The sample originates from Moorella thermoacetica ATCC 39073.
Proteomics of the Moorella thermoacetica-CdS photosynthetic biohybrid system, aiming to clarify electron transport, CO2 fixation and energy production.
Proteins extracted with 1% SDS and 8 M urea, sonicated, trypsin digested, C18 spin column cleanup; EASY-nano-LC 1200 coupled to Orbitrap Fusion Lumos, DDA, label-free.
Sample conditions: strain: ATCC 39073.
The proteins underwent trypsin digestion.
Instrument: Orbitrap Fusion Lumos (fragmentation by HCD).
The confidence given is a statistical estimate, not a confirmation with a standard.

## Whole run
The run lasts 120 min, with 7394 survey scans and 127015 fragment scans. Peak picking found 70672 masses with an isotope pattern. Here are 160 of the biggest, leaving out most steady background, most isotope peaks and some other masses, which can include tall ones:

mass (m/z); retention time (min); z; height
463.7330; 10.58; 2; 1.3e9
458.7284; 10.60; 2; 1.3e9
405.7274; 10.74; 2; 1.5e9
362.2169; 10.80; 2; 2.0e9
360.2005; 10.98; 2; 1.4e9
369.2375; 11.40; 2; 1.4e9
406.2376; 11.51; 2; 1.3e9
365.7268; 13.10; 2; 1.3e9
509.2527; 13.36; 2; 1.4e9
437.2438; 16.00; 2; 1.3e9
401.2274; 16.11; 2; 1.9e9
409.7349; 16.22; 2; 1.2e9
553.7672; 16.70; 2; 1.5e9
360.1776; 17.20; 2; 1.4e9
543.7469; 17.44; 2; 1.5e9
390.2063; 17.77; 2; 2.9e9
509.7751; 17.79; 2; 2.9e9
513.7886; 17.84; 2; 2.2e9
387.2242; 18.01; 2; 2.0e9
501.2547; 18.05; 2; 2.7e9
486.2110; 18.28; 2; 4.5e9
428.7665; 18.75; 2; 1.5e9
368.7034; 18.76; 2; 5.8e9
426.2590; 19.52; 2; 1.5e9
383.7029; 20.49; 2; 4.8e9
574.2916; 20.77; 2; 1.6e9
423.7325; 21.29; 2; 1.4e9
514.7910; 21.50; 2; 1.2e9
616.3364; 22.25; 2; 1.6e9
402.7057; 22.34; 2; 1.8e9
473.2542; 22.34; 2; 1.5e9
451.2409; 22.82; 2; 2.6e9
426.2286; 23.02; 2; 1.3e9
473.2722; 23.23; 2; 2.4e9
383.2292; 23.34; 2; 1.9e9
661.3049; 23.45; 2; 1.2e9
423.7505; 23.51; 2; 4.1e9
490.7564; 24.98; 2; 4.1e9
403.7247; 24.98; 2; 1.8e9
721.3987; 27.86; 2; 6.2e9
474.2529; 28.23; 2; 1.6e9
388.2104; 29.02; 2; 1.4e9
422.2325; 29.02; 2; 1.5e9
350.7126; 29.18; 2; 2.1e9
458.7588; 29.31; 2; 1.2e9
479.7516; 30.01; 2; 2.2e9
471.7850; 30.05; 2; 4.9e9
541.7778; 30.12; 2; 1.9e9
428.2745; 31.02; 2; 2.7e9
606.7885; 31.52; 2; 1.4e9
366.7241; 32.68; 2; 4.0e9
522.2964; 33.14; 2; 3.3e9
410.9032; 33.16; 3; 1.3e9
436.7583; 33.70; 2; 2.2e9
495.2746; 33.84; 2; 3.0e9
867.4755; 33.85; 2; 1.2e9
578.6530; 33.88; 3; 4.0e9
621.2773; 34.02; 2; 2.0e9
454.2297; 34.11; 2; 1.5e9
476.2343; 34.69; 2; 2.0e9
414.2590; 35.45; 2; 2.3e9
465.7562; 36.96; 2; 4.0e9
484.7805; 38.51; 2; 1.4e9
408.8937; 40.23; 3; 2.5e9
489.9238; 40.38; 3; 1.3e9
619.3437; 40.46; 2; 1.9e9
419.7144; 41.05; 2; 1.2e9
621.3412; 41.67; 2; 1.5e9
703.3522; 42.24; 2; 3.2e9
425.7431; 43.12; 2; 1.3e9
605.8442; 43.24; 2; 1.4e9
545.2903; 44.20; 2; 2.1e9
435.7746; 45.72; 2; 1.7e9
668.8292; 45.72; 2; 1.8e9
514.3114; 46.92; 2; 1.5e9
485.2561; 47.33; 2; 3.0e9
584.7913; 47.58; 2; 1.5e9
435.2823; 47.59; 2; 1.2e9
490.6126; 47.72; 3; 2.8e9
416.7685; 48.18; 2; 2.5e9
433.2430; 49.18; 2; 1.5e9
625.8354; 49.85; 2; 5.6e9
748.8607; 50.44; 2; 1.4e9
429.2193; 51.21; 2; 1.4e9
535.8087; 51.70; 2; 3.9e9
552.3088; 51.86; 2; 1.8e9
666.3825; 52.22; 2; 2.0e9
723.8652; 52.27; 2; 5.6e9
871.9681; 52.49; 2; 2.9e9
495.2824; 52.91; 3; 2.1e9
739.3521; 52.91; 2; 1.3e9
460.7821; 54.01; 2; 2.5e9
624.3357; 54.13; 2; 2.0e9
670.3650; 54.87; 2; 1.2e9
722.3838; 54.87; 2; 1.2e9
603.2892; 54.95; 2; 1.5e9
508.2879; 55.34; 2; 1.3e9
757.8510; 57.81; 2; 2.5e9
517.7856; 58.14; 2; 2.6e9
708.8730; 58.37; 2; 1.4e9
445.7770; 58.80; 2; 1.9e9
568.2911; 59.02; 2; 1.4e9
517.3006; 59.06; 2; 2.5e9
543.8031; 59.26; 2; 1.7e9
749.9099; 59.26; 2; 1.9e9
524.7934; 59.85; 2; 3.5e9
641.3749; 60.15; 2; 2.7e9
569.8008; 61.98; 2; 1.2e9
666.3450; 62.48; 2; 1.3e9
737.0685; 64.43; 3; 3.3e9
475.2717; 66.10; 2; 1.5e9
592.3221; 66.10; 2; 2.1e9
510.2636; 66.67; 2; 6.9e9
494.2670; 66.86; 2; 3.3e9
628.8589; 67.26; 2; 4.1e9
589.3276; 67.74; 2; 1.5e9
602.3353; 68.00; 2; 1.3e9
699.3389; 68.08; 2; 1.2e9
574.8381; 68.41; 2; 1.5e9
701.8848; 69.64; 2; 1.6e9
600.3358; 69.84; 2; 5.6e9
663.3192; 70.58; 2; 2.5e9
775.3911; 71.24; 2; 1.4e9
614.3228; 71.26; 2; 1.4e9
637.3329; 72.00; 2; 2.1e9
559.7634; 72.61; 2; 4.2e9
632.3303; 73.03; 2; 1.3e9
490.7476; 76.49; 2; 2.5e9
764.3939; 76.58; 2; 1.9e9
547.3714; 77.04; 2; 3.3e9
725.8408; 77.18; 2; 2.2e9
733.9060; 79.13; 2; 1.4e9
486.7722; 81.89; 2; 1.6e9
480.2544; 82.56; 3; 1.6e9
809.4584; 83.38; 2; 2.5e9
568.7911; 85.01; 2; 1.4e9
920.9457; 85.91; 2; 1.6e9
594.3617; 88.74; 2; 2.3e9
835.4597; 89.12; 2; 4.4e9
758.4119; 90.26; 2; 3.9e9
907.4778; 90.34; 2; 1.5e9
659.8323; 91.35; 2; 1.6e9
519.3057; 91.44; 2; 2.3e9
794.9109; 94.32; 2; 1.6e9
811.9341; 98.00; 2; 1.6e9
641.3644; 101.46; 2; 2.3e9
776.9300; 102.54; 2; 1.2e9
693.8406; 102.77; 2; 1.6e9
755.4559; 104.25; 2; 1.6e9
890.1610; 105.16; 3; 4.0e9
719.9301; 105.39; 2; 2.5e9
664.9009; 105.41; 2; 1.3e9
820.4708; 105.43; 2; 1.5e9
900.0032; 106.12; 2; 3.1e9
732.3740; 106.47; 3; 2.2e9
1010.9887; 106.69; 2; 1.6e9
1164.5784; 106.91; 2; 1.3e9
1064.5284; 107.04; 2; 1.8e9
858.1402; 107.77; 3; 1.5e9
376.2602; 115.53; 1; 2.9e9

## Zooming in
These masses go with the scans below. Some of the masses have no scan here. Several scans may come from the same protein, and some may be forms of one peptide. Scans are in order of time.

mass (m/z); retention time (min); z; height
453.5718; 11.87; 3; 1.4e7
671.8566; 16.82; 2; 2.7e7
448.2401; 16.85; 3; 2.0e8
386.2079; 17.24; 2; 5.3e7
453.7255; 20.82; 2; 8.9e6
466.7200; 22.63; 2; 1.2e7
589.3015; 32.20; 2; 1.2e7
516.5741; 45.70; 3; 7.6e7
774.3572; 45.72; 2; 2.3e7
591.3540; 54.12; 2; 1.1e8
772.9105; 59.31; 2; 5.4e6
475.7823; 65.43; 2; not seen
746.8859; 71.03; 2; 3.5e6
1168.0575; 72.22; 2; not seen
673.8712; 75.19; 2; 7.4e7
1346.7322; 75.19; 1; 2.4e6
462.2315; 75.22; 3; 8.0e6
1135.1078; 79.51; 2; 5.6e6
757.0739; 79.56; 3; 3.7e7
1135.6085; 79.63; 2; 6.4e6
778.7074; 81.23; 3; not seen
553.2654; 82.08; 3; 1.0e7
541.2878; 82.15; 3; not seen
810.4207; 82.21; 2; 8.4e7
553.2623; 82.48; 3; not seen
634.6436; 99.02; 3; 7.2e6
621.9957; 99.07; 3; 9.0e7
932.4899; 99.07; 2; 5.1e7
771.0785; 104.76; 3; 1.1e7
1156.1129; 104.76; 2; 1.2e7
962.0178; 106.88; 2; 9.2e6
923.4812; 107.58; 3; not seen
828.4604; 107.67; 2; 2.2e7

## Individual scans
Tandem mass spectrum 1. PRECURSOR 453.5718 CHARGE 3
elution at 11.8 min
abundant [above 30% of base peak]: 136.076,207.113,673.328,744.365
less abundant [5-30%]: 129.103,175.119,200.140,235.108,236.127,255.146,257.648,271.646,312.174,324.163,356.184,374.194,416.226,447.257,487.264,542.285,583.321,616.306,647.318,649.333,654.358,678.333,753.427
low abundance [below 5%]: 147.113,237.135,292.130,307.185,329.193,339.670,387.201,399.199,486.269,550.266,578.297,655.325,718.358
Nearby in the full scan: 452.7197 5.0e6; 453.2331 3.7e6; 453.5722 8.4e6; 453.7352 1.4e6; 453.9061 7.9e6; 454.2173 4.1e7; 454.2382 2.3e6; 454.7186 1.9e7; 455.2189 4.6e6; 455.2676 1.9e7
Leading candidate: HVHPAVAPVM[+15.9949]ER
Confidence: 99%
Also possible: none close
Source protein: nicotinate phosphoribosyltransferase (Moth_1836, Q2RHF3)
What each peak is: [(175.119, "y1"), (550.266, "y4"), (647.318, "y5"), (324.163, "y5++"), (718.358, "y6"), (237.135, "b2"), (374.194, "b3"), (236.127, "b4++"), (542.285, "b5"), (271.646, "b5++"), (387.201, "y3-CH4SO"), (486.269, "y4-CH4SO"), (583.321, "y5-CH4SO"), (654.358, "y6-CH4SO"), (753.427, "y7-CH4SO"), (356.184, "b3-H2O"), (312.174, "b6-H2O++")]
Likely interfering peptide: YAGEASGPR [z=2] - b2 235.108, b3 292.130, y3 329.193, y4 416.226, y5 487.264, y6 616.306, y7 673.328, y8 744.365

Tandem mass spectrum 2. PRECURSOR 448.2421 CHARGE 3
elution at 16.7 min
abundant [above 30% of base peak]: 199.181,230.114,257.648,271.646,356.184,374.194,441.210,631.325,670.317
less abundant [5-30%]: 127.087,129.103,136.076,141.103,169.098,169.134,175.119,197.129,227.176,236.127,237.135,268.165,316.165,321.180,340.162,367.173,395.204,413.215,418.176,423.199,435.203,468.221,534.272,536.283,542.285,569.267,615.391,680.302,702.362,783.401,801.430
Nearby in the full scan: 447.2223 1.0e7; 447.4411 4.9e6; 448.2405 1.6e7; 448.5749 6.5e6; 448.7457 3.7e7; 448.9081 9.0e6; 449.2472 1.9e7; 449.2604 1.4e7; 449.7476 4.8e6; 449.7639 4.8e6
Against scan 1, the neutral mass is about 15.99 Da lighter. Recurring here: scan 1's b2, b3, b4++, b5, b5++ and y1. Shifted by that mass, divided by the ion's charge: scan 1's y4 to 534.272, y5 to 631.325, y5++ to 316.165, y6 to 702.362.
Leading candidate: HVHPAVAPVMER
Confidence: 99%
Also possible: none close
Source protein: nicotinate phosphoribosyltransferase (Moth_1836, Q2RHF3)
What each peak is: [(175.119, "y1"), (435.203, "y3"), (534.272, "y4"), (631.325, "y5"), (316.165, "y5++"), (702.362, "y6"), (801.430, "y7"), (237.135, "b2"), (374.194, "b3"), (236.127, "b4++"), (542.285, "b5"), (271.646, "b5++"), (321.180, "b6++"), (418.176, "y3-NH3"), (356.184, "b3-H2O"), (141.103, "PA-CO internal"), (169.098, "PA internal"), (169.134, "PV-CO internal"), (197.129, "PV internal"), (268.165, "PAV internal")]

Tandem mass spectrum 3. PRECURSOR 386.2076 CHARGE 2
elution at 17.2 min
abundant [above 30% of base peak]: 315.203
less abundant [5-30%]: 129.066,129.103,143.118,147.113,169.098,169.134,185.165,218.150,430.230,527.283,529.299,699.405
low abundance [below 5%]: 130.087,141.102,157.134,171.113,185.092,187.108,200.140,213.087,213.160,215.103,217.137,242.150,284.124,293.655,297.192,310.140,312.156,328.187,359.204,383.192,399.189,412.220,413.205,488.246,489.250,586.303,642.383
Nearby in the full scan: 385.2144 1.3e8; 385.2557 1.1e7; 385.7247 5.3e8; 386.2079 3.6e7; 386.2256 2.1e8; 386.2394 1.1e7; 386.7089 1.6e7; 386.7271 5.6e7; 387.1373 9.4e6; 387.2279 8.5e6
Leading candidate: LMPPDAK
Confidence: 80%
Also possible: none of these (prob. 20%)
Source protein: nicotinate phosphoribosyltransferase (Moth_1836, Q2RHF3), if the peptide is right
What each peak is: [(147.113, "y1"), (218.150, "y2"), (430.230, "y4"), (527.283, "y5"), (129.103, "y1-H2O"), (130.087, "y1-NH3"), (200.140, "y2-H2O"), (412.220, "y4-H2O"), (413.205, "y4-NH3"), (217.137, "a2"), (284.124, "PDA internal"), (310.140, "PPD internal")]
Likely interfering peptide: AGIVDPAK [z=2] - b2 129.066, b3 242.150, y3 315.203, y5 529.299, y6 642.383, y7 699.405

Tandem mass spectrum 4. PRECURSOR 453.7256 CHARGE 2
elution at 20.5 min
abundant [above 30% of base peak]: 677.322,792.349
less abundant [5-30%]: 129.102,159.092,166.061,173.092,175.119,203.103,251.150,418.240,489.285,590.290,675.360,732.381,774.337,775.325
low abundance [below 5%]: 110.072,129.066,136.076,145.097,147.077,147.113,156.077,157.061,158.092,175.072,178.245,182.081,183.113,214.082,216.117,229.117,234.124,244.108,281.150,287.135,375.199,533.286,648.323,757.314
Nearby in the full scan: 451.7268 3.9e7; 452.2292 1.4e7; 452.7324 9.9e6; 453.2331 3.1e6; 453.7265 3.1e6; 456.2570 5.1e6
Leading candidate: SSGWATAAR
Confidence: 99%
Also possible: none close
Source protein: nicotinate phosphoribosyltransferase (Moth_1836, Q2RHF3)
What each peak is: [(175.119, "y1"), (418.240, "y4"), (489.285, "y5"), (675.360, "y6"), (732.381, "y7"), (175.072, "b2"), (158.092, "y1-NH3"), (157.061, "b2-H2O"), (214.082, "b3-H2O"), (147.077, "a2"), (159.092, "imm. W")]

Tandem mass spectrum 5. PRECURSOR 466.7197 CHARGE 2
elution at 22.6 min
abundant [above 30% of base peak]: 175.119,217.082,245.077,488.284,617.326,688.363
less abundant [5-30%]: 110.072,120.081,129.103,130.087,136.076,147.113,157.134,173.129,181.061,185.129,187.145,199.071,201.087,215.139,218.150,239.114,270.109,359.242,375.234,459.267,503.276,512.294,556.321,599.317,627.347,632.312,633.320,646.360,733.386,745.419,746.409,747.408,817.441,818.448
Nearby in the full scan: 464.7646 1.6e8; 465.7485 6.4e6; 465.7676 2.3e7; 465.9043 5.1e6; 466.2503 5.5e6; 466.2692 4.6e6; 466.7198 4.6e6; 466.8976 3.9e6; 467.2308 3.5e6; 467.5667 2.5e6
Leading candidate: DEAEEALR
Confidence: 99%
Also possible: none close
Source protein: nicotinate phosphoribosyltransferase (Moth_1836, Q2RHF3)
What each peak is: [(175.119, "y1"), (359.242, "y3"), (488.284, "y4"), (617.326, "y5"), (688.363, "y6"), (245.077, "b2"), (599.317, "y5-H2O"), (217.082, "a2"), (157.134, "AL-CO internal"), (185.129, "AL internal"), (201.087, "EA internal")]

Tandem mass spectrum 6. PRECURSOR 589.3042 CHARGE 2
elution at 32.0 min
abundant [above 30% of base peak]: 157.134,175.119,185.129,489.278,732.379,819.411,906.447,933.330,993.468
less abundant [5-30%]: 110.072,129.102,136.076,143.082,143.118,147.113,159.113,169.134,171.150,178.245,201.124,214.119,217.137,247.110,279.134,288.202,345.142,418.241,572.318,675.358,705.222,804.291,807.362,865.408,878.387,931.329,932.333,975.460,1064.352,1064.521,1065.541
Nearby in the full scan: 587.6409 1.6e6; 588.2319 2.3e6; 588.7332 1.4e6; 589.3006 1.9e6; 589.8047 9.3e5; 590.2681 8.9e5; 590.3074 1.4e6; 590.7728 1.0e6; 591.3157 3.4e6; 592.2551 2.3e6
Relative to scan 4, this peptide measures about 271.16 Da heavier. Shared peaks include scan 4's y1, y4, y5, y6 and y7.
Leading candidate: LASSSGWATAAR
Confidence: 99%
Also possible: none close
Source protein: nicotinate phosphoribosyltransferase (Moth_1836, Q2RHF3)
What each peak is: [(175.119, "y1"), (418.241, "y4"), (489.278, "y5"), (675.358, "y6"), (732.379, "y7"), (819.411, "y8"), (906.447, "y9"), (993.468, "y10"), (1064.521, "y11"), (185.129, "b2"), (975.460, "y10-H2O"), (157.134, "a2"), (143.082, "AA internal")]

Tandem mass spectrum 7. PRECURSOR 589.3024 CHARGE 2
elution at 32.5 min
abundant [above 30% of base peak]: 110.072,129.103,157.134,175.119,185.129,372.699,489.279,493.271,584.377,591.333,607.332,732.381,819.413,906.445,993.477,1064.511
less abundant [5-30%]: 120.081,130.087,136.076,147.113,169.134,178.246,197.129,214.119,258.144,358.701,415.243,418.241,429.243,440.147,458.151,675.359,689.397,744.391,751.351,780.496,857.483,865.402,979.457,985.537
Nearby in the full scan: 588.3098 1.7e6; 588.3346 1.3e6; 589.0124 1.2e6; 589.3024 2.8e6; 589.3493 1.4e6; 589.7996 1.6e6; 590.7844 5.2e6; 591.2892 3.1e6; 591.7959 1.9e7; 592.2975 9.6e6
Same precursor as scan 6 and at about the same time. Shared peaks include scan 6's y4, y5, y6, y7, y8, y9, y10 and y11.
Leading candidate: LASSSGWATAAR
Confidence: 99%
Also possible: none close
Source protein: nicotinate phosphoribosyltransferase (Moth_1836, Q2RHF3)
What each peak is: [(175.119, "y1"), (418.241, "y4"), (489.279, "y5"), (675.359, "y6"), (732.381, "y7"), (819.413, "y8"), (906.445, "y9"), (993.477, "y10"), (1064.511, "y11"), (185.129, "b2"), (157.134, "a2")]

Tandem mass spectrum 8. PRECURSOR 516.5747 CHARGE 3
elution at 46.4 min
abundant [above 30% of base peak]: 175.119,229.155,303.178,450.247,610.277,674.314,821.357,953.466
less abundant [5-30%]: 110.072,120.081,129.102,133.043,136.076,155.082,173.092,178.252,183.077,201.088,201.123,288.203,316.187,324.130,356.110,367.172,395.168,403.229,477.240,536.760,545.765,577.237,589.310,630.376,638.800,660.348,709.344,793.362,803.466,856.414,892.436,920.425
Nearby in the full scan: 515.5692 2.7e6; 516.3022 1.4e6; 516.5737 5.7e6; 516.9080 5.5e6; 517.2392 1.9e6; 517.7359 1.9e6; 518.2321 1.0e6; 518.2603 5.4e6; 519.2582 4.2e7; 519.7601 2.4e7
Leading candidate: EAAGEHPFVC[+57.0215]FGAR
Confidence: 99%
Also possible: none close
Source protein: nicotinate phosphoribosyltransferase (Moth_1836, Q2RHF3)
What each peak is: [(175.119, "y1"), (303.178, "y3"), (450.247, "y4"), (610.277, "y5"), (709.344, "y6"), (856.414, "y7"), (953.466, "y8"), (477.240, "y8++"), (545.765, "y9++"), (638.800, "y11++"), (674.314, "y12++"), (201.088, "b2"), (183.077, "b2-H2O"), (577.237, "b6-H2O"), (821.357, "b8-H2O"), (920.425, "b9-H2O"), (173.092, "a2"), (324.130, "GEH internal"), (395.168, "AGEH internal"), (110.072, "imm. H"), (120.081, "imm. F"), (133.043, "imm. C(cam)")]

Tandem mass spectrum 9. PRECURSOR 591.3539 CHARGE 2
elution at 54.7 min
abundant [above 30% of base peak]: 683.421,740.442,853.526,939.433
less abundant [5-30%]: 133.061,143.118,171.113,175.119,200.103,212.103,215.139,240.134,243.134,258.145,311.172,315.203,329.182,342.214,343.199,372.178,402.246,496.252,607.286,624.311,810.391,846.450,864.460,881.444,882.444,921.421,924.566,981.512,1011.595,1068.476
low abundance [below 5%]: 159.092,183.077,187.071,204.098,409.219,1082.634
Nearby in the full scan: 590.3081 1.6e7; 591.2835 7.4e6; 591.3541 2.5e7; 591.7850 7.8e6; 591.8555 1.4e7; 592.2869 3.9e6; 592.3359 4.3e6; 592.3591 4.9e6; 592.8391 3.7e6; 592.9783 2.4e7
Leading candidate: VASALGPALAGVR
Confidence: 99%
Also possible: none close
Source protein: nicotinate phosphoribosyltransferase (Moth_1836, Q2RHF3)
What each peak is: [(175.119, "y1"), (402.246, "y4"), (683.421, "y7"), (342.214, "y7++"), (740.442, "y8"), (853.526, "y9"), (924.566, "y10"), (1011.595, "y11"), (1082.634, "y12"), (171.113, "b2"), (258.145, "b3"), (329.182, "b4"), (240.134, "b3-H2O"), (311.172, "b4-H2O"), (143.118, "a2"), (343.199, "ASAL internal")]
Likely interfering peptide: IEEWQSSFR [z=2] - b2 243.134, b3 372.178, y3 409.219, y4 496.252, y5 624.311, y6 810.391, y7 939.433, y8 1068.476

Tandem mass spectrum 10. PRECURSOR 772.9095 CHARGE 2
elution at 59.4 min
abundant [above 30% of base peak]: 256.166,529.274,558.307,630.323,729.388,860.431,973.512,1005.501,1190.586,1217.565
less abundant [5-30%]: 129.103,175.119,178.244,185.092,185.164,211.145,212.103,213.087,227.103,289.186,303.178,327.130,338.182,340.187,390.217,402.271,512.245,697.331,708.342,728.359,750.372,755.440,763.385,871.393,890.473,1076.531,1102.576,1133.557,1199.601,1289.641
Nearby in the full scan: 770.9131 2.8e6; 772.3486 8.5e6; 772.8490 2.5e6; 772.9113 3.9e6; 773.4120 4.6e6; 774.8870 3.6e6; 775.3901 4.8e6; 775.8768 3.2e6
Leading candidate: AAIVGGADGASC[+57.0215]ILAAK
Confidence: 99%
Also possible: none close
Source protein: nicotinate phosphoribosyltransferase (Moth_1836, Q2RHF3)
What each peak is: [(289.186, "y3"), (402.271, "y4"), (890.473, "y9"), (1005.501, "y10"), (1076.531, "y11"), (1133.557, "y12"), (1190.586, "y13"), (1289.641, "y14"), (256.166, "b3"), (129.103, "y1-H2O")]

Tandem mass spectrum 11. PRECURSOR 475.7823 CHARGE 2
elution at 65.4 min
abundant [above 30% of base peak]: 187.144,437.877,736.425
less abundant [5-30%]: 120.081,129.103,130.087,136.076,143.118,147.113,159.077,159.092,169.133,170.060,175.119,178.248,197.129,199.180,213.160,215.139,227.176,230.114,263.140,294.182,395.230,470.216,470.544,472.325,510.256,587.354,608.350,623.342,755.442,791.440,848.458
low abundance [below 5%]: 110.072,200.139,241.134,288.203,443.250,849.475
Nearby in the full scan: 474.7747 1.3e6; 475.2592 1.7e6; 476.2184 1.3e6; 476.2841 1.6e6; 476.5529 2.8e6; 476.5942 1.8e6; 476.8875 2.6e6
Leading candidate: TILIDTFK
Confidence: 99%
Also possible: none close
Source protein: nicotinate phosphoribosyltransferase (Moth_1836, Q2RHF3)
What each peak is: [(147.113, "y1"), (294.182, "y2"), (395.230, "y3"), (510.256, "y4"), (623.342, "y5"), (736.425, "y6"), (215.139, "b2"), (129.103, "y1-H2O"), (130.087, "y1-NH3"), (197.129, "b2-H2O"), (187.144, "a2"), (199.180, "IL-CO internal"), (227.176, "IL internal"), (443.250, "LIDT internal"), (120.081, "imm. F")]
Likely interfering peptide: TGGFDALLR [z=2] - b2 159.077, y1 175.119, y2 288.203, y4 472.325, y5 587.354, y7 791.440, y8 848.458

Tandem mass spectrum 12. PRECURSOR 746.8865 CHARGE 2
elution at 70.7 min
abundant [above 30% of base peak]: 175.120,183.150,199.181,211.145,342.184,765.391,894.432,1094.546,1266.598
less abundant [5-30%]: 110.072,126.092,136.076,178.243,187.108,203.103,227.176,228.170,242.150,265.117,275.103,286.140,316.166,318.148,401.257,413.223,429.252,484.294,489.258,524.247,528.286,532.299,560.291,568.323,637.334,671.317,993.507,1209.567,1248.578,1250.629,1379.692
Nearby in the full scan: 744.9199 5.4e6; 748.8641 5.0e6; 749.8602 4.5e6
Leading candidate: IIGDTVEGALAYDR
Confidence: 99%
Also possible: none close
Source protein: nicotinate phosphoribosyltransferase (Moth_1836, Q2RHF3)
What each peak is: [(175.120, "y1"), (524.247, "y4"), (637.334, "y5"), (765.391, "y7"), (894.432, "y8"), (993.507, "y9"), (1094.546, "y10"), (1209.567, "y11"), (1266.598, "y12"), (1379.692, "y13"), (227.176, "b2"), (1248.578, "y12-H2O"), (199.181, "a2"), (242.150, "GAL internal"), (286.140, "IGD internal"), (136.076, "imm. Y")]

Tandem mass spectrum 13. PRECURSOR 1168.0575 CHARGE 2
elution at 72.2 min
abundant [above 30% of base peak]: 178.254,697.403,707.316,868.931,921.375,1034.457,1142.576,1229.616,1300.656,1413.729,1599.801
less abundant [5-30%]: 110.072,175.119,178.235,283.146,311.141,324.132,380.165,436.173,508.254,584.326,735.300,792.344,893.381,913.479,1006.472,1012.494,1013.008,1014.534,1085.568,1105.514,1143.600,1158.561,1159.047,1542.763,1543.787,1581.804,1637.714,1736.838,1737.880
Leading candidate: FYSAEHGEIASGATTDIYFVR with an M+1 precursor
Confidence: 99%
Also possible: none close
Source protein: nicotinate phosphoribosyltransferase (Moth_1836, Q2RHF3)
What each peak is: [(175.119, "y1"), (584.326, "y4"), (697.403, "y5"), (913.479, "y7"), (1014.534, "y8"), (1085.568, "y9"), (1142.576, "y10"), (1229.616, "y11"), (1300.656, "y12"), (1413.729, "y13"), (1542.763, "y14"), (1599.801, "y15"), (1736.838, "y16"), (868.931, "y16++"), (1012.494, "y19++"), (311.141, "b2"), (735.300, "b6"), (792.344, "b7"), (921.375, "b8"), (1034.457, "b9"), (1105.514, "b10"), (1637.714, "b16"), (1581.804, "y15-H2O"), (380.165, "b3-H2O"), (283.146, "a2"), (707.316, "a6"), (893.381, "a8"), (1158.561, "p-H2O++"), (1159.047, "p-NH3++"), (324.132, "EHG internal"), (110.072, "imm. H")]

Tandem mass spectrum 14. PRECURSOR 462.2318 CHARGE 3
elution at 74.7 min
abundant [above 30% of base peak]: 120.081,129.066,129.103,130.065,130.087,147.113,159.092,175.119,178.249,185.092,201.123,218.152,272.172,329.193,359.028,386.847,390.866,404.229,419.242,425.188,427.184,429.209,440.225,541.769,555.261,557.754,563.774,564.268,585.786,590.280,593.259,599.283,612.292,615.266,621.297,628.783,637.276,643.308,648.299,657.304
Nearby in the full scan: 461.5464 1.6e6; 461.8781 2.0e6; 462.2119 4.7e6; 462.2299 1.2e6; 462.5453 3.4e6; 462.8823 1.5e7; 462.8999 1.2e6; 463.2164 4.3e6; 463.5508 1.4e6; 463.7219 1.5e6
Leading candidate: VDTVVTAEIFPR + a calcium ion in place of two protons (+37.947 Da) (site open)
Confidence: 40%
Also possible: none of these (prob. 60%)
Source protein: nicotinate phosphoribosyltransferase (Moth_1836, Q2RHF3), if the peptide is right
What each peak is: [(175.119, "y1"), (272.172, "y2"), (419.242, "y3"), (390.866, "y10+++"), (643.308, "y11++"), (429.209, "y11+++"), (120.081, "imm. F")]

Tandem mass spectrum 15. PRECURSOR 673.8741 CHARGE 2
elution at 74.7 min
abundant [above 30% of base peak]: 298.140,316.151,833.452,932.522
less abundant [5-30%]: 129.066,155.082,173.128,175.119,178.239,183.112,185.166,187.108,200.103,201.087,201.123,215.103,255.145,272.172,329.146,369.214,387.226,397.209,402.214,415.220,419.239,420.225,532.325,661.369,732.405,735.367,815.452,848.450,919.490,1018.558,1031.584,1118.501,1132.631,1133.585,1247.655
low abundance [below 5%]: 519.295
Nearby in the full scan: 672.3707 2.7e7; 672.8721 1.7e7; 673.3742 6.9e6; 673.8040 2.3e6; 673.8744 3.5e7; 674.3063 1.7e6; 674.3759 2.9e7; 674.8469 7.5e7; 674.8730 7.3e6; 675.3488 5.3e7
Leading candidate: VDTVVTAEIFPR
Confidence: 90%
Also possible: none close
Source protein: nicotinate phosphoribosyltransferase (Moth_1836, Q2RHF3)
What each peak is: [(175.119, "y1"), (272.172, "y2"), (419.239, "y3"), (532.325, "y4"), (661.369, "y5"), (732.405, "y6"), (833.452, "y7"), (932.522, "y8"), (1031.584, "y9"), (1132.631, "y10"), (1247.655, "y11"), (215.103, "b2"), (316.151, "b3"), (415.220, "b4"), (255.145, "y2-NH3"), (402.214, "y3-NH3"), (298.140, "b3-H2O"), (397.209, "b4-H2O"), (187.108, "a2"), (387.226, "a4"), (173.128, "TV-CO internal"), (183.112, "TV-H2O internal"), (201.087, "AE internal"), (201.123, "TV internal")]

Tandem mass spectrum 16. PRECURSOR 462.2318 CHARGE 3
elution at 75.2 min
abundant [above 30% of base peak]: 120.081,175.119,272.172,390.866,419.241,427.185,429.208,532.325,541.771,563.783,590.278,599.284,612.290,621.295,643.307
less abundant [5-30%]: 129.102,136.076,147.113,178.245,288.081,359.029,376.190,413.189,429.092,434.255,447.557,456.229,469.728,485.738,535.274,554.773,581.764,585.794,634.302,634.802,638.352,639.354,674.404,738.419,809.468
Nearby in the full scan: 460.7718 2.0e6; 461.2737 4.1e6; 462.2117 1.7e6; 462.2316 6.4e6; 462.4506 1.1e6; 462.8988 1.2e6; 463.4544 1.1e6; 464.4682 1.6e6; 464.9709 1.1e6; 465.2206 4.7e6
Compared with scan 15, this peptide measures about 37.94 Da heavier. The peaks in common include scan 15's y1, y2, y3 and y4.
Leading candidate: VDTVVTAEIFPR with a calcium ion in place of two protons (+37.947 Da) (unlocalised)
Confidence: 90%
Also possible: none close
Source protein: nicotinate phosphoribosyltransferase (Moth_1836, Q2RHF3)
What each peak is: [(175.119, "y1"), (272.172, "y2"), (419.241, "y3"), (532.325, "y4"), (485.738, "y8++"), (535.274, "y9++"), (585.794, "y10++"), (390.866, "y10+++"), (643.307, "y11++"), (429.208, "y11+++"), (634.302, "y11-H2O++"), (634.802, "y11-NH3++"), (456.229, "p-H2O+++"), (120.081, "imm. F")]

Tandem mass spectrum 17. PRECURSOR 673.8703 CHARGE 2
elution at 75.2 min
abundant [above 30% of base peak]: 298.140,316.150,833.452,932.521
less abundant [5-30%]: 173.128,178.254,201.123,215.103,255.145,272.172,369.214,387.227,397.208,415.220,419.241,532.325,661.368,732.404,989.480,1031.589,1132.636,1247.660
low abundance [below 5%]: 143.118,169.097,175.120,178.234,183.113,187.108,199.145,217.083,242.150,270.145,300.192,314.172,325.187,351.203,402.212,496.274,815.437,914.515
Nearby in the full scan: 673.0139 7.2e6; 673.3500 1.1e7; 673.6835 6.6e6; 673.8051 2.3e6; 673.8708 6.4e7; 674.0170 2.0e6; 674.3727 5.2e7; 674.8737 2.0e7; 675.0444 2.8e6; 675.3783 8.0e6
Same precursor as scan 15 and at about the same time. Recurring here: that scan's y4, y5, y6, y7, y8, y9, y10 and y11.
Leading candidate: VDTVVTAEIFPR
Confidence: 99%
Also possible: none close
Source protein: nicotinate phosphoribosyltransferase (Moth_1836, Q2RHF3)
What each peak is: [(175.120, "y1"), (272.172, "y2"), (419.241, "y3"), (532.325, "y4"), (661.368, "y5"), (732.404, "y6"), (833.452, "y7"), (932.521, "y8"), (1031.589, "y9"), (1132.636, "y10"), (1247.660, "y11"), (215.103, "b2"), (316.150, "b3"), (415.220, "b4"), (255.145, "y2-NH3"), (402.212, "y3-NH3"), (815.437, "y7-H2O"), (914.515, "y8-H2O"), (298.140, "b3-H2O"), (397.208, "b4-H2O"), (496.274, "b5-H2O"), (187.108, "a2"), (387.227, "a4"), (173.128, "TV-CO internal"), (183.113, "TV-H2O internal"), (199.145, "VV internal"), (201.123, "TV internal"), (217.083, "DT internal"), (300.192, "TVV internal"), (314.172, "AEI internal")]

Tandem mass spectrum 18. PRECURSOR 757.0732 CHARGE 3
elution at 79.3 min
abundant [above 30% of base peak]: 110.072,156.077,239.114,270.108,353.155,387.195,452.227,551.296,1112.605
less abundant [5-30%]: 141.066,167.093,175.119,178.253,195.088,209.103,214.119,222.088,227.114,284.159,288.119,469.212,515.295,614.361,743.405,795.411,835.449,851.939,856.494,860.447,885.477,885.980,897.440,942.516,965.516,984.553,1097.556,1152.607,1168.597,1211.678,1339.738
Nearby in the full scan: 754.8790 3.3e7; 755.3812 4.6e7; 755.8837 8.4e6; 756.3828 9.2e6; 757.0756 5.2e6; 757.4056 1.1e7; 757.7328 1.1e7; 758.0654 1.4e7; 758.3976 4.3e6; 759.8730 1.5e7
Leading candidate: GTEVITSLEQVQQLEVKPDR
Confidence: 99%
Also possible: none close
Source protein: nicotinate phosphoribosyltransferase (Moth_1836, Q2RHF3)
What each peak is: [(175.119, "y1"), (387.195, "y3"), (515.295, "y4"), (614.361, "y5"), (743.405, "y6"), (856.494, "y7"), (984.553, "y8"), (1112.605, "y9"), (1211.678, "y10"), (1339.738, "y11"), (885.477, "y15++"), (288.119, "b3"), (141.066, "b2-H2O"), (270.108, "b3-H2O"), (885.980, "y15++ isotope")]

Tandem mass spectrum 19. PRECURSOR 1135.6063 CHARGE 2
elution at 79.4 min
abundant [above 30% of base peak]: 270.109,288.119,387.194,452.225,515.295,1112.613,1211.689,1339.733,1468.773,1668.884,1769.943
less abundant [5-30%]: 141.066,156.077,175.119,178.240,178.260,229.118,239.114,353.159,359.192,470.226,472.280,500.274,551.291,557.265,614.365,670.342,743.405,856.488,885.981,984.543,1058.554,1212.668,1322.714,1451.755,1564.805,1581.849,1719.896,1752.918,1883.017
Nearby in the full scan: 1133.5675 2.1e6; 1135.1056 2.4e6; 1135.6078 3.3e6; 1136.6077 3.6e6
Leading candidate: GTEVITSLEQVQQLEVKPDR with an M+1 precursor
Confidence: 99%
Also possible: none close
Source protein: nicotinate phosphoribosyltransferase (Moth_1836, Q2RHF3)
What each peak is: [(175.119, "y1"), (515.295, "y4"), (614.365, "y5"), (743.405, "y6"), (856.488, "y7"), (984.543, "y8"), (1112.613, "y9"), (1211.689, "y10"), (1339.733, "y11"), (1468.773, "y12"), (1581.849, "y13"), (1668.884, "y14"), (1769.943, "y15"), (288.119, "b3"), (387.194, "b4"), (500.274, "b5"), (1058.554, "b10"), (1883.017, "b17"), (1322.714, "y11-NH3"), (1451.755, "y12-NH3"), (1564.805, "y13-NH3"), (1752.918, "y15-NH3"), (141.066, "b2-H2O"), (270.109, "b3-H2O"), (670.342, "b7-H2O"), (359.192, "a4"), (472.280, "a5"), (229.118, "EV internal")]

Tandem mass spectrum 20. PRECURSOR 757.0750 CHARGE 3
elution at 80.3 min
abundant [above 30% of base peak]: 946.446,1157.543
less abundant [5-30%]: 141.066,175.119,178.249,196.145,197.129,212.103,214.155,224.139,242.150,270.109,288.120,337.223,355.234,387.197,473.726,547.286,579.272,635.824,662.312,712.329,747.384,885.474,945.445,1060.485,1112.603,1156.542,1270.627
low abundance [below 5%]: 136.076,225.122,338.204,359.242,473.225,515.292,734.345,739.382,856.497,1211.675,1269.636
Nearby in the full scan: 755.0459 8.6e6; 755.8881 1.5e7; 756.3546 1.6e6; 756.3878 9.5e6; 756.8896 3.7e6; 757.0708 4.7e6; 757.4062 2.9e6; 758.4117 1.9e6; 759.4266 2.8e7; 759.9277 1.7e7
The same precursor as scan 18. Shared peaks include scan 18's b3, y1, y3, y4, y7, y9, y10 and y15++.
Leading candidate: GTEVITSLEQVQQLEVKPDR
Confidence: 90%
Also possible: none close
Source protein: nicotinate phosphoribosyltransferase (Moth_1836, Q2RHF3)
What each peak is: [(175.119, "y1"), (387.197, "y3"), (515.292, "y4"), (856.497, "y7"), (1112.603, "y9"), (1211.675, "y10"), (885.474, "y15++"), (288.120, "b3"), (141.066, "b2-H2O"), (270.109, "b3-H2O")]
Likely interfering peptide: QLLPNPWDTAAER [z=2] - b2 242.150, b3 355.234, y5 547.286, y6 662.312, y8 945.445, y10 1156.542

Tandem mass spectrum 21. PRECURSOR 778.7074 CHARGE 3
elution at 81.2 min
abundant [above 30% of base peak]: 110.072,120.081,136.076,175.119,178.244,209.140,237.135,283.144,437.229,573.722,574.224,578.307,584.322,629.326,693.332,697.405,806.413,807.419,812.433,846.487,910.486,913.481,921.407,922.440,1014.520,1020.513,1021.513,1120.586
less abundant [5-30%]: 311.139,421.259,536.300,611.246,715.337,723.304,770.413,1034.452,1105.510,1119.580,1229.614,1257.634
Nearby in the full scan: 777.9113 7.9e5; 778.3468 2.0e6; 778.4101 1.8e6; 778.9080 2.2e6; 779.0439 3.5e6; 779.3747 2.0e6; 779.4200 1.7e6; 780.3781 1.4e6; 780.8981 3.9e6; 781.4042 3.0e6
Leading candidate: FYSAEHGEIASGATTDIYFVR
Confidence: 99%
Also possible: none close
Source protein: nicotinate phosphoribosyltransferase (Moth_1836, Q2RHF3)
What each peak is: [(175.119, "y1"), (421.259, "y3"), (584.322, "y4"), (697.405, "y5"), (812.433, "y6"), (913.481, "y7"), (1014.520, "y8"), (1229.614, "y11"), (311.139, "b2"), (1034.452, "b9"), (1105.510, "b10"), (283.144, "a2"), (110.072, "imm. H"), (120.081, "imm. F"), (136.076, "imm. Y")]

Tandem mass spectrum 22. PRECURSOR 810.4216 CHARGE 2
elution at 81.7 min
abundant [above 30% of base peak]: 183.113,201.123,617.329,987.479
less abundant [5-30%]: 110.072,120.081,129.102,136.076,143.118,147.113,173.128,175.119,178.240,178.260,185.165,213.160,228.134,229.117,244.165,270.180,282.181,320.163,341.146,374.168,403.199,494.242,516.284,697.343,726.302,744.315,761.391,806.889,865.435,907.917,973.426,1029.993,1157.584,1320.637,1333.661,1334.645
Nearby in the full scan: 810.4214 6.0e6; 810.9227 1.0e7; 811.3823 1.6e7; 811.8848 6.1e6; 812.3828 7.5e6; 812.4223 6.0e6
Leading candidate: VTVYGLPEGSPFEPK
Confidence: 99%
Also possible: none close
Source protein: nicotinate phosphoribosyltransferase (Moth_1836, Q2RHF3)
What each peak is: [(147.113, "y1"), (244.165, "y2"), (617.329, "y5"), (987.479, "y9"), (494.242, "y9++"), (1157.584, "y11"), (1320.637, "y12"), (201.123, "b2"), (129.102, "y1-H2O"), (183.113, "b2-H2O"), (282.181, "b3-H2O"), (173.128, "a2"), (320.163, "VYG internal"), (374.168, "PFE internal"), (120.081, "imm. F"), (136.076, "imm. Y")]

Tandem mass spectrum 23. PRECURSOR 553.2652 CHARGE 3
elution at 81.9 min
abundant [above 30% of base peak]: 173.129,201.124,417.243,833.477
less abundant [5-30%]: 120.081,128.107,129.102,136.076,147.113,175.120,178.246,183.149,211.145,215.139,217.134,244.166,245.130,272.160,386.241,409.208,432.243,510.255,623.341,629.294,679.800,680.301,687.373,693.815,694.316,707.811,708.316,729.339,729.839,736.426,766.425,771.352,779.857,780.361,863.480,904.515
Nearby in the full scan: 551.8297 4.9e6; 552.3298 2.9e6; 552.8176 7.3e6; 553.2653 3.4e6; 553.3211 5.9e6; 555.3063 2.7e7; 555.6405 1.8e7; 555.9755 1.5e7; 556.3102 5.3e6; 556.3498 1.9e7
Leading candidate: VTVYGLPEGSPFEPK with a calcium ion in place of two protons (+37.947 Da) (unlocalised)
Confidence: 40%
Also possible: none of these (prob. 60%)
Source protein: nicotinate phosphoribosyltransferase (Moth_1836, Q2RHF3), if the peptide is right
What each peak is: [(147.113, "y1"), (244.166, "y2"), (679.800, "y12++"), (729.339, "y13++"), (779.857, "y14++"), (201.124, "b2"), (129.102, "y1-H2O"), (771.352, "y14-NH3++"), (173.129, "a2"), (120.081, "imm. F"), (136.076, "imm. Y"), (680.301, "y12++ isotope"), (729.839, "y13++ isotope"), (780.361, "y14++ isotope")]

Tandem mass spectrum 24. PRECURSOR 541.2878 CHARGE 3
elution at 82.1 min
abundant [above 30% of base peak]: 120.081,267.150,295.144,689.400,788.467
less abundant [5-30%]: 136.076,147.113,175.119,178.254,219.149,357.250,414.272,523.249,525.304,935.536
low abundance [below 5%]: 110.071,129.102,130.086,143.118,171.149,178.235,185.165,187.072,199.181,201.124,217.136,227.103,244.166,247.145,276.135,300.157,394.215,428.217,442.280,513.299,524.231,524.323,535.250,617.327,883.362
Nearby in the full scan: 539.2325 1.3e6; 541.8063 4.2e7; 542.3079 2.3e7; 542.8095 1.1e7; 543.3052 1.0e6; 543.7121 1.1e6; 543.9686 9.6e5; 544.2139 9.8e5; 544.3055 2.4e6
Leading candidate: VTVYGLPEGSPFEPK with an M+2 precursor
Confidence: 35%
Also possible: none of these (prob. 65%)
Source protein: nicotinate phosphoribosyltransferase (Moth_1836, Q2RHF3), if the peptide is right
What each peak is: [(147.113, "y1"), (244.166, "y2"), (617.327, "y5"), (201.124, "b2"), (129.102, "y1-H2O"), (130.086, "y1-NH3"), (300.157, "y5-H2O++"), (120.081, "imm. F"), (136.076, "imm. Y")]

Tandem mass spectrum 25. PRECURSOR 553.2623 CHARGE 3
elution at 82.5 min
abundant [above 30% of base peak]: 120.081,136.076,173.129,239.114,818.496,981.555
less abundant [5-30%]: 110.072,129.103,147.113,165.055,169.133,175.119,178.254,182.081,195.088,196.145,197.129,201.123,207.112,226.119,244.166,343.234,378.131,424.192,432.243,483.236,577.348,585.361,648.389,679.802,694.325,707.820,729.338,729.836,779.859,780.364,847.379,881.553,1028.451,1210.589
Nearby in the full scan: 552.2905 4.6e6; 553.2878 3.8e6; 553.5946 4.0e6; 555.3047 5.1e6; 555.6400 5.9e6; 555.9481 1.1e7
Leading candidate: VTVYGLPEGSPFEPK with a calcium ion in place of two protons (+37.947 Da); the site is not settled
Confidence: 35%
Also possible: none of these (prob. 65%)
Source protein: nicotinate phosphoribosyltransferase (Moth_1836, Q2RHF3), if the peptide is right
What each peak is: [(147.113, "y1"), (244.166, "y2"), (679.802, "y12++"), (729.338, "y13++"), (779.859, "y14++"), (201.123, "b2"), (129.103, "y1-H2O"), (173.129, "a2"), (120.081, "imm. F"), (136.076, "imm. Y"), (729.836, "y13++ isotope"), (780.364, "y14++ isotope")]

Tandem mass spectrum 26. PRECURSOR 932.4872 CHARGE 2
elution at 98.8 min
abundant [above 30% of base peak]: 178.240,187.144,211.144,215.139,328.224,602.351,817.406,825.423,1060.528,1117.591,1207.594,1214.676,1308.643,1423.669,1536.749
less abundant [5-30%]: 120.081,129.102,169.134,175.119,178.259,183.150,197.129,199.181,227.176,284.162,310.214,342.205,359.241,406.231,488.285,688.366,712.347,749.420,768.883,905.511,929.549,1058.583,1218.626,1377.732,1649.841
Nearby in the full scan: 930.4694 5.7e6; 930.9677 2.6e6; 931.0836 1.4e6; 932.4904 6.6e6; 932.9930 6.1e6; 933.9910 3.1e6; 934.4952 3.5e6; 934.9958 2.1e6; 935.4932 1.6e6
Against scan 11, this peptide measures about 913.41 Da heavier. The peaks in common include that scan's b2. Shifted by that mass: that scan's y1 to 1060.528 (y9 here), y2 to 1207.594 (y10 here), y3 to 1308.643 (y11 here), y4 to 1423.669 (y12 here), y5 to 1536.749 (y13 here).
Leading candidate: TILIDTFKDEAEEALR
Confidence: 99%
Also possible: none close
Source protein: nicotinate phosphoribosyltransferase (Moth_1836, Q2RHF3)
What each peak is: [(175.119, "y1"), (359.241, "y3"), (488.285, "y4"), (688.366, "y6"), (817.406, "y7"), (1060.528, "y9"), (1207.594, "y10"), (1308.643, "y11"), (1423.669, "y12"), (712.347, "y12++"), (1536.749, "y13"), (768.883, "y13++"), (1649.841, "y14"), (825.423, "y14++"), (215.139, "b2"), (328.224, "b3"), (197.129, "b2-H2O"), (310.214, "b3-H2O"), (187.144, "a2"), (199.181, "IL-CO internal"), (227.176, "IL internal"), (342.205, "LID internal"), (120.081, "imm. F")]

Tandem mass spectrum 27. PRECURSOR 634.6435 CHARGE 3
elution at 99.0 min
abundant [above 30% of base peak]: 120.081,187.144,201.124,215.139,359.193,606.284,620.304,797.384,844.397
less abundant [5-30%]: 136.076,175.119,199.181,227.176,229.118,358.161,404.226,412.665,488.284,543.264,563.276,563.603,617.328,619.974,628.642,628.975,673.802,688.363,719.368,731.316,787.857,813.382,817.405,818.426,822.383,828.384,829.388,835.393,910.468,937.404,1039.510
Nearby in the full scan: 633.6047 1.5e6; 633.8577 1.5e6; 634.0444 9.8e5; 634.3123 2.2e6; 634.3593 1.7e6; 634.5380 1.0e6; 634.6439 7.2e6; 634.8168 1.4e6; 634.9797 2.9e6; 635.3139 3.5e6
Compared with scan 26, the neutral mass is about 37.95 Da heavier. The peaks in common include that scan's b2, y1, y4, y6 and y7. Moved by the same mass, divided by the ion's charge: that scan's y12++ to 731.316, y13++ to 787.857, y14++ to 844.397.
Leading candidate: TILIDTFKDEAEEALR with a calcium ion in place of two protons (+37.947 Da) (unlocalised)
Confidence: 90%
Also possible: none close
Source protein: nicotinate phosphoribosyltransferase (Moth_1836, Q2RHF3)
What each peak is: [(175.119, "y1"), (488.284, "y4"), (617.328, "y5"), (688.363, "y6"), (817.405, "y7"), (731.316, "y12++"), (787.857, "y13++"), (844.397, "y14++"), (215.139, "b2"), (543.264, "b9++"), (835.393, "y14-H2O++"), (187.144, "a2"), (628.642, "p-H2O+++"), (628.975, "p-NH3+++"), (199.181, "IL-CO internal"), (227.176, "IL internal"), (120.081, "imm. F")]

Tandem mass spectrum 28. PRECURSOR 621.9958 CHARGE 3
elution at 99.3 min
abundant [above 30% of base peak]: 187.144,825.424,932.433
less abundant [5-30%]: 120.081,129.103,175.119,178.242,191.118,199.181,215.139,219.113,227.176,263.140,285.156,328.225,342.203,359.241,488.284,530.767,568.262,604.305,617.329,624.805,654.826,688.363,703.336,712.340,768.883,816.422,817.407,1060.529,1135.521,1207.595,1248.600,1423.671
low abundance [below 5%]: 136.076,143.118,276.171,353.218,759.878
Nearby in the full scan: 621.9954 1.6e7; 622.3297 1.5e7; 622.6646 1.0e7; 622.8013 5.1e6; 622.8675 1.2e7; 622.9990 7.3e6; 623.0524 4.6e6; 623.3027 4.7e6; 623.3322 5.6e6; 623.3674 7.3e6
Same neutral mass as scan 26, in a different charge state. Recurring here: that scan's y6, y7, y9, y10, y12, y12++, y13++ and y14++.
Leading candidate: TILIDTFKDEAEEALR
Confidence: 99%
Also possible: none close
Source protein: nicotinate phosphoribosyltransferase (Moth_1836, Q2RHF3)
What each peak is: [(175.119, "y1"), (359.241, "y3"), (488.284, "y4"), (617.329, "y5"), (688.363, "y6"), (817.407, "y7"), (932.433, "y8"), (1060.529, "y9"), (530.767, "y9++"), (1207.595, "y10"), (604.305, "y10++"), (654.826, "y11++"), (1423.671, "y12"), (712.340, "y12++"), (768.883, "y13++"), (825.424, "y14++"), (215.139, "b2"), (328.225, "b3"), (703.336, "y12-H2O++"), (759.878, "y13-H2O++"), (816.422, "y14-H2O++"), (187.144, "a2"), (199.181, "IL-CO internal"), (227.176, "IL internal"), (276.171, "FK internal"), (342.203, "LID internal"), (120.081, "imm. F")]

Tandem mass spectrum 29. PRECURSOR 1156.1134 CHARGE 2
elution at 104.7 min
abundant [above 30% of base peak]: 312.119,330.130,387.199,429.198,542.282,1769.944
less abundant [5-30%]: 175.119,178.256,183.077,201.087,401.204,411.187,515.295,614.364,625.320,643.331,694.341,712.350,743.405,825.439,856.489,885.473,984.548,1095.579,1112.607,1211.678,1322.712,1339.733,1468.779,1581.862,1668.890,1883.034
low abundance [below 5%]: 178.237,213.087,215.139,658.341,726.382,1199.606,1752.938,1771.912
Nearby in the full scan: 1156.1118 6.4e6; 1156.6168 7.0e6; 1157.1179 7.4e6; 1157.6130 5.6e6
Relative to scan 20, the neutral mass is about 42.01 Da heavier. Recurring here: that scan's y1, y3, y4, y7, y9, y10 and y15++. Shifted by that mass: scan 20's b3 to 330.130.
Leading candidate: [+42.0106]-GTEVITSLEQVQQLEVKPDR
Confidence: 99%
Also possible: none close
Source protein: nicotinate phosphoribosyltransferase (Moth_1836, Q2RHF3)
What each peak is: [(175.119, "y1"), (387.199, "y3"), (515.295, "y4"), (614.364, "y5"), (743.405, "y6"), (856.489, "y7"), (984.548, "y8"), (1112.607, "y9"), (1211.678, "y10"), (1339.733, "y11"), (1468.779, "y12"), (1581.862, "y13"), (1668.890, "y14"), (1769.944, "y15"), (885.473, "y15++"), (1883.034, "y16"), (201.087, "b2"), (330.130, "b3"), (429.198, "b4"), (542.282, "b5"), (643.331, "b6"), (1199.606, "b11"), (726.382, "y6-NH3"), (1095.579, "y9-NH3"), (1322.712, "y11-NH3"), (183.077, "b2-H2O"), (312.119, "b3-H2O"), (411.187, "b4-H2O"), (625.320, "b6-H2O"), (712.350, "b7-H2O"), (825.439, "b8-H2O"), (401.204, "a4"), (213.087, "PD internal"), (215.139, "IT internal")]

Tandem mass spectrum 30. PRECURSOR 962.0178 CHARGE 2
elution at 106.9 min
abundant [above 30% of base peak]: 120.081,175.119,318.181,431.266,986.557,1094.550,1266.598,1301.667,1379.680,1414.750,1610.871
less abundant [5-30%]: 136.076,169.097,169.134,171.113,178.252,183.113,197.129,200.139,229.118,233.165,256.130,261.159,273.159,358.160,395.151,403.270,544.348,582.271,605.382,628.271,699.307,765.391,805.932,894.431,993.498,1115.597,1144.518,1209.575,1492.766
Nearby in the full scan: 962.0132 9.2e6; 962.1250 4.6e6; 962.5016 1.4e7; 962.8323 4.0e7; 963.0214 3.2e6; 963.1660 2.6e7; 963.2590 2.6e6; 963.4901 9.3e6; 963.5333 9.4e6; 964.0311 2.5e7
Relative to scan 12, the neutral mass is about 430.26 Da heavier. Recurring here: scan 12's y1, y7, y8, y9, y10, y11, y12 and y13.
Leading candidate: AVFLIIGDTVEGALAYDR
Confidence: 99%
Also possible: none close
Source protein: nicotinate phosphoribosyltransferase (Moth_1836, Q2RHF3)
What each peak is: [(175.119, "y1"), (765.391, "y7"), (894.431, "y8"), (993.498, "y9"), (1094.550, "y10"), (1209.575, "y11"), (1266.598, "y12"), (1379.680, "y13"), (1492.766, "y14"), (171.113, "b2"), (318.181, "b3"), (431.266, "b4"), (544.348, "b5"), (403.270, "a4"), (229.118, "VE internal"), (233.165, "FL-CO internal"), (261.159, "FL internal"), (120.081, "imm. F"), (136.076, "imm. Y")]

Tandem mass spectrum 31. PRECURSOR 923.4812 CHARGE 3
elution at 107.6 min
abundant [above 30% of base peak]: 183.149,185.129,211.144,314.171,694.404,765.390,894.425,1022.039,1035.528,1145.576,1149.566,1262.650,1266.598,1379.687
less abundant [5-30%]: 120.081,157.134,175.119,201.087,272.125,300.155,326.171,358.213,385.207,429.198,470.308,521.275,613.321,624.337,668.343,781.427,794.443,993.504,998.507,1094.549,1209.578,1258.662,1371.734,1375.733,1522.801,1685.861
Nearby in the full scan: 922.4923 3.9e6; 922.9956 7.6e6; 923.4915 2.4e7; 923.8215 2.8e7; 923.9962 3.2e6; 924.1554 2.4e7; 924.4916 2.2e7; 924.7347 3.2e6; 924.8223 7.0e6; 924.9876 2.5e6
Compared with scan 30, this peptide measures about 845.40 Da heavier. Shared peaks include scan 30's y1, y7, y8, y9, y10, y11, y12 and y13.
Leading candidate: EPQGTVPHAVFLIIGDTVEGALAYDR
Confidence: 90%
Also possible: none close
Source protein: nicotinate phosphoribosyltransferase (Moth_1836, Q2RHF3)
What each peak is: [(175.119, "y1"), (765.390, "y7"), (894.425, "y8"), (993.504, "y9"), (1094.549, "y10"), (1209.578, "y11"), (1266.598, "y12"), (1379.687, "y13"), (998.507, "b10-H2O"), (1145.576, "b11-H2O"), (1258.662, "b12-H2O"), (1371.734, "b13-H2O"), (1022.039, "b20-H2O++"), (120.081, "imm. F")]
Likely interfering peptide: IAEALDIPIFYFLLNPEDHSPVVR [z=3] - b2 185.129, b3 314.171, b4 385.207, y4 470.308, b6 613.321, y6 694.404, y9 1035.528, y10 1149.566, y11 1262.650, y12 1375.733, y13 1522.801, y14 1685.861

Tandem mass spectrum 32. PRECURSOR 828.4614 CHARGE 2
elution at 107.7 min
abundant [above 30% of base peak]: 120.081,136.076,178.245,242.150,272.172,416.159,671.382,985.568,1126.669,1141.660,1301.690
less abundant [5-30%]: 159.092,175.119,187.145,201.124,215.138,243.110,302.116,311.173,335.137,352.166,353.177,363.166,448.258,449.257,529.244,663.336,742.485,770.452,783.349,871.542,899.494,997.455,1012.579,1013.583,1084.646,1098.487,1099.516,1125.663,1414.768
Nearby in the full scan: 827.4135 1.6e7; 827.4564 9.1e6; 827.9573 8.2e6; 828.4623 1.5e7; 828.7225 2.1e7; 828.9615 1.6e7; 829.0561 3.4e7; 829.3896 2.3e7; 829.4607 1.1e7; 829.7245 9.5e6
Leading candidate: AGILC[+57.0215]GVNEVLELLR
Confidence: 99%
Also possible: none close
Source protein: nicotinate phosphoribosyltransferase (Moth_1836, Q2RHF3)
What each peak is: [(175.119, "y1"), (742.485, "y6"), (985.568, "y8"), (1084.646, "y9"), (1141.660, "y10"), (1301.690, "y11"), (1414.768, "y12"), (242.150, "b3")]

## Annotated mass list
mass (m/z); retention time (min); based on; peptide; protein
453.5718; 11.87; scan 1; HVHPAVAPVM[+15.9949]ER; nicotinate phosphoribosyltransferase (Q2RHF3)
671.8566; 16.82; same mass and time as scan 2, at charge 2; HVHPAVAPVMER; nicotinate phosphoribosyltransferase (Q2RHF3)
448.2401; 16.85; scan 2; HVHPAVAPVMER; nicotinate phosphoribosyltransferase (Q2RHF3)
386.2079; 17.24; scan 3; LMPPDAK (uncertain); nicotinate phosphoribosyltransferase (Q2RHF3), if the peptide is right
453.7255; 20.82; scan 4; SSGWATAAR; nicotinate phosphoribosyltransferase (Q2RHF3)
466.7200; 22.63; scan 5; DEAEEALR; nicotinate phosphoribosyltransferase (Q2RHF3)
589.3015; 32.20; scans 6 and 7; LASSSGWATAAR; nicotinate phosphoribosyltransferase (Q2RHF3)
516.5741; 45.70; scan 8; EAAGEHPFVC[+57.0215]FGAR; nicotinate phosphoribosyltransferase (Q2RHF3)
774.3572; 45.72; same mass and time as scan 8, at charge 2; EAAGEHPFVC[+57.0215]FGAR; nicotinate phosphoribosyltransferase (Q2RHF3)
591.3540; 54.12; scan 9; VASALGPALAGVR; nicotinate phosphoribosyltransferase (Q2RHF3)
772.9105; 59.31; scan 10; AAIVGGADGASC[+57.0215]ILAAK; nicotinate phosphoribosyltransferase (Q2RHF3)
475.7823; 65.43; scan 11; TILIDTFK; nicotinate phosphoribosyltransferase (Q2RHF3)
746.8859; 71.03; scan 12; IIGDTVEGALAYDR; nicotinate phosphoribosyltransferase (Q2RHF3)
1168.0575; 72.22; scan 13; FYSAEHGEIASGATTDIYFVR with an M+1 precursor; nicotinate phosphoribosyltransferase (Q2RHF3)
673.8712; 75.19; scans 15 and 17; VDTVVTAEIFPR; nicotinate phosphoribosyltransferase (Q2RHF3)
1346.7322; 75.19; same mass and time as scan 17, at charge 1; VDTVVTAEIFPR; nicotinate phosphoribosyltransferase (Q2RHF3)
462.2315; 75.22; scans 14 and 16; VDTVVTAEIFPR with a calcium ion in place of two protons (+37.947 Da); the site is not settled; nicotinate phosphoribosyltransferase (Q2RHF3)
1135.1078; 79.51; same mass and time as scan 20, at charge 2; GTEVITSLEQVQQLEVKPDR; nicotinate phosphoribosyltransferase (Q2RHF3)
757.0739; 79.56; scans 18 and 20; GTEVITSLEQVQQLEVKPDR; nicotinate phosphoribosyltransferase (Q2RHF3)
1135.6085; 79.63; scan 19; GTEVITSLEQVQQLEVKPDR with an M+1 precursor; nicotinate phosphoribosyltransferase (Q2RHF3)
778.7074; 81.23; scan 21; FYSAEHGEIASGATTDIYFVR; nicotinate phosphoribosyltransferase (Q2RHF3)
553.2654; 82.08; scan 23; VTVYGLPEGSPFEPK + a calcium ion in place of two protons (+37.947 Da) (site open) (only a guess); nicotinate phosphoribosyltransferase (Q2RHF3), if the peptide is right
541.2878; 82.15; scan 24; VTVYGLPEGSPFEPK with an M+2 precursor (only a guess); nicotinate phosphoribosyltransferase (Q2RHF3), if the peptide is right
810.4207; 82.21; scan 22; VTVYGLPEGSPFEPK; nicotinate phosphoribosyltransferase (Q2RHF3)
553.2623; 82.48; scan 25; VTVYGLPEGSPFEPK and a calcium ion in place of two protons (+37.947 Da), position not fixed by the fragments (only a guess); nicotinate phosphoribosyltransferase (Q2RHF3), if the peptide is right
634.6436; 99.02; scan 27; TILIDTFKDEAEEALR with a calcium ion in place of two protons (+37.947 Da); the site is not settled; nicotinate phosphoribosyltransferase (Q2RHF3)
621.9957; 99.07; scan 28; TILIDTFKDEAEEALR; nicotinate phosphoribosyltransferase (Q2RHF3)
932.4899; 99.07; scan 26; TILIDTFKDEAEEALR; nicotinate phosphoribosyltransferase (Q2RHF3)
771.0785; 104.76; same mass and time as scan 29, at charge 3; [+42.0106]-GTEVITSLEQVQQLEVKPDR; nicotinate phosphoribosyltransferase (Q2RHF3)
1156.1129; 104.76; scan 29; [+42.0106]-GTEVITSLEQVQQLEVKPDR; nicotinate phosphoribosyltransferase (Q2RHF3)
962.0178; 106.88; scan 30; AVFLIIGDTVEGALAYDR; nicotinate phosphoribosyltransferase (Q2RHF3)
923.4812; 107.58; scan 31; EPQGTVPHAVFLIIGDTVEGALAYDR; nicotinate phosphoribosyltransferase (Q2RHF3)
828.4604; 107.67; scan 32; AGILC[+57.0215]GVNEVLELLR; nicotinate phosphoribosyltransferase (Q2RHF3)

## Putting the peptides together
- Scans 1, 2, 4, 5, 6, 7, 8, 9, 10, 11, 12, 13, 15, 16, 17, 18, 19, 20, 21, 22, 26, 27, 28, 29, 30, 31 and 32: 17 peptides of nicotinate phosphoribosyltransferase (Moth_1836, Q2RHF3). These scans cover residues 2-21, 23-43, 54-65, 67-81, 85-99, 123-134, 138-180, 185-210 and 219-247 of its 346 residues. Scans 3, 14, 23, 24 and 25 may belong here too.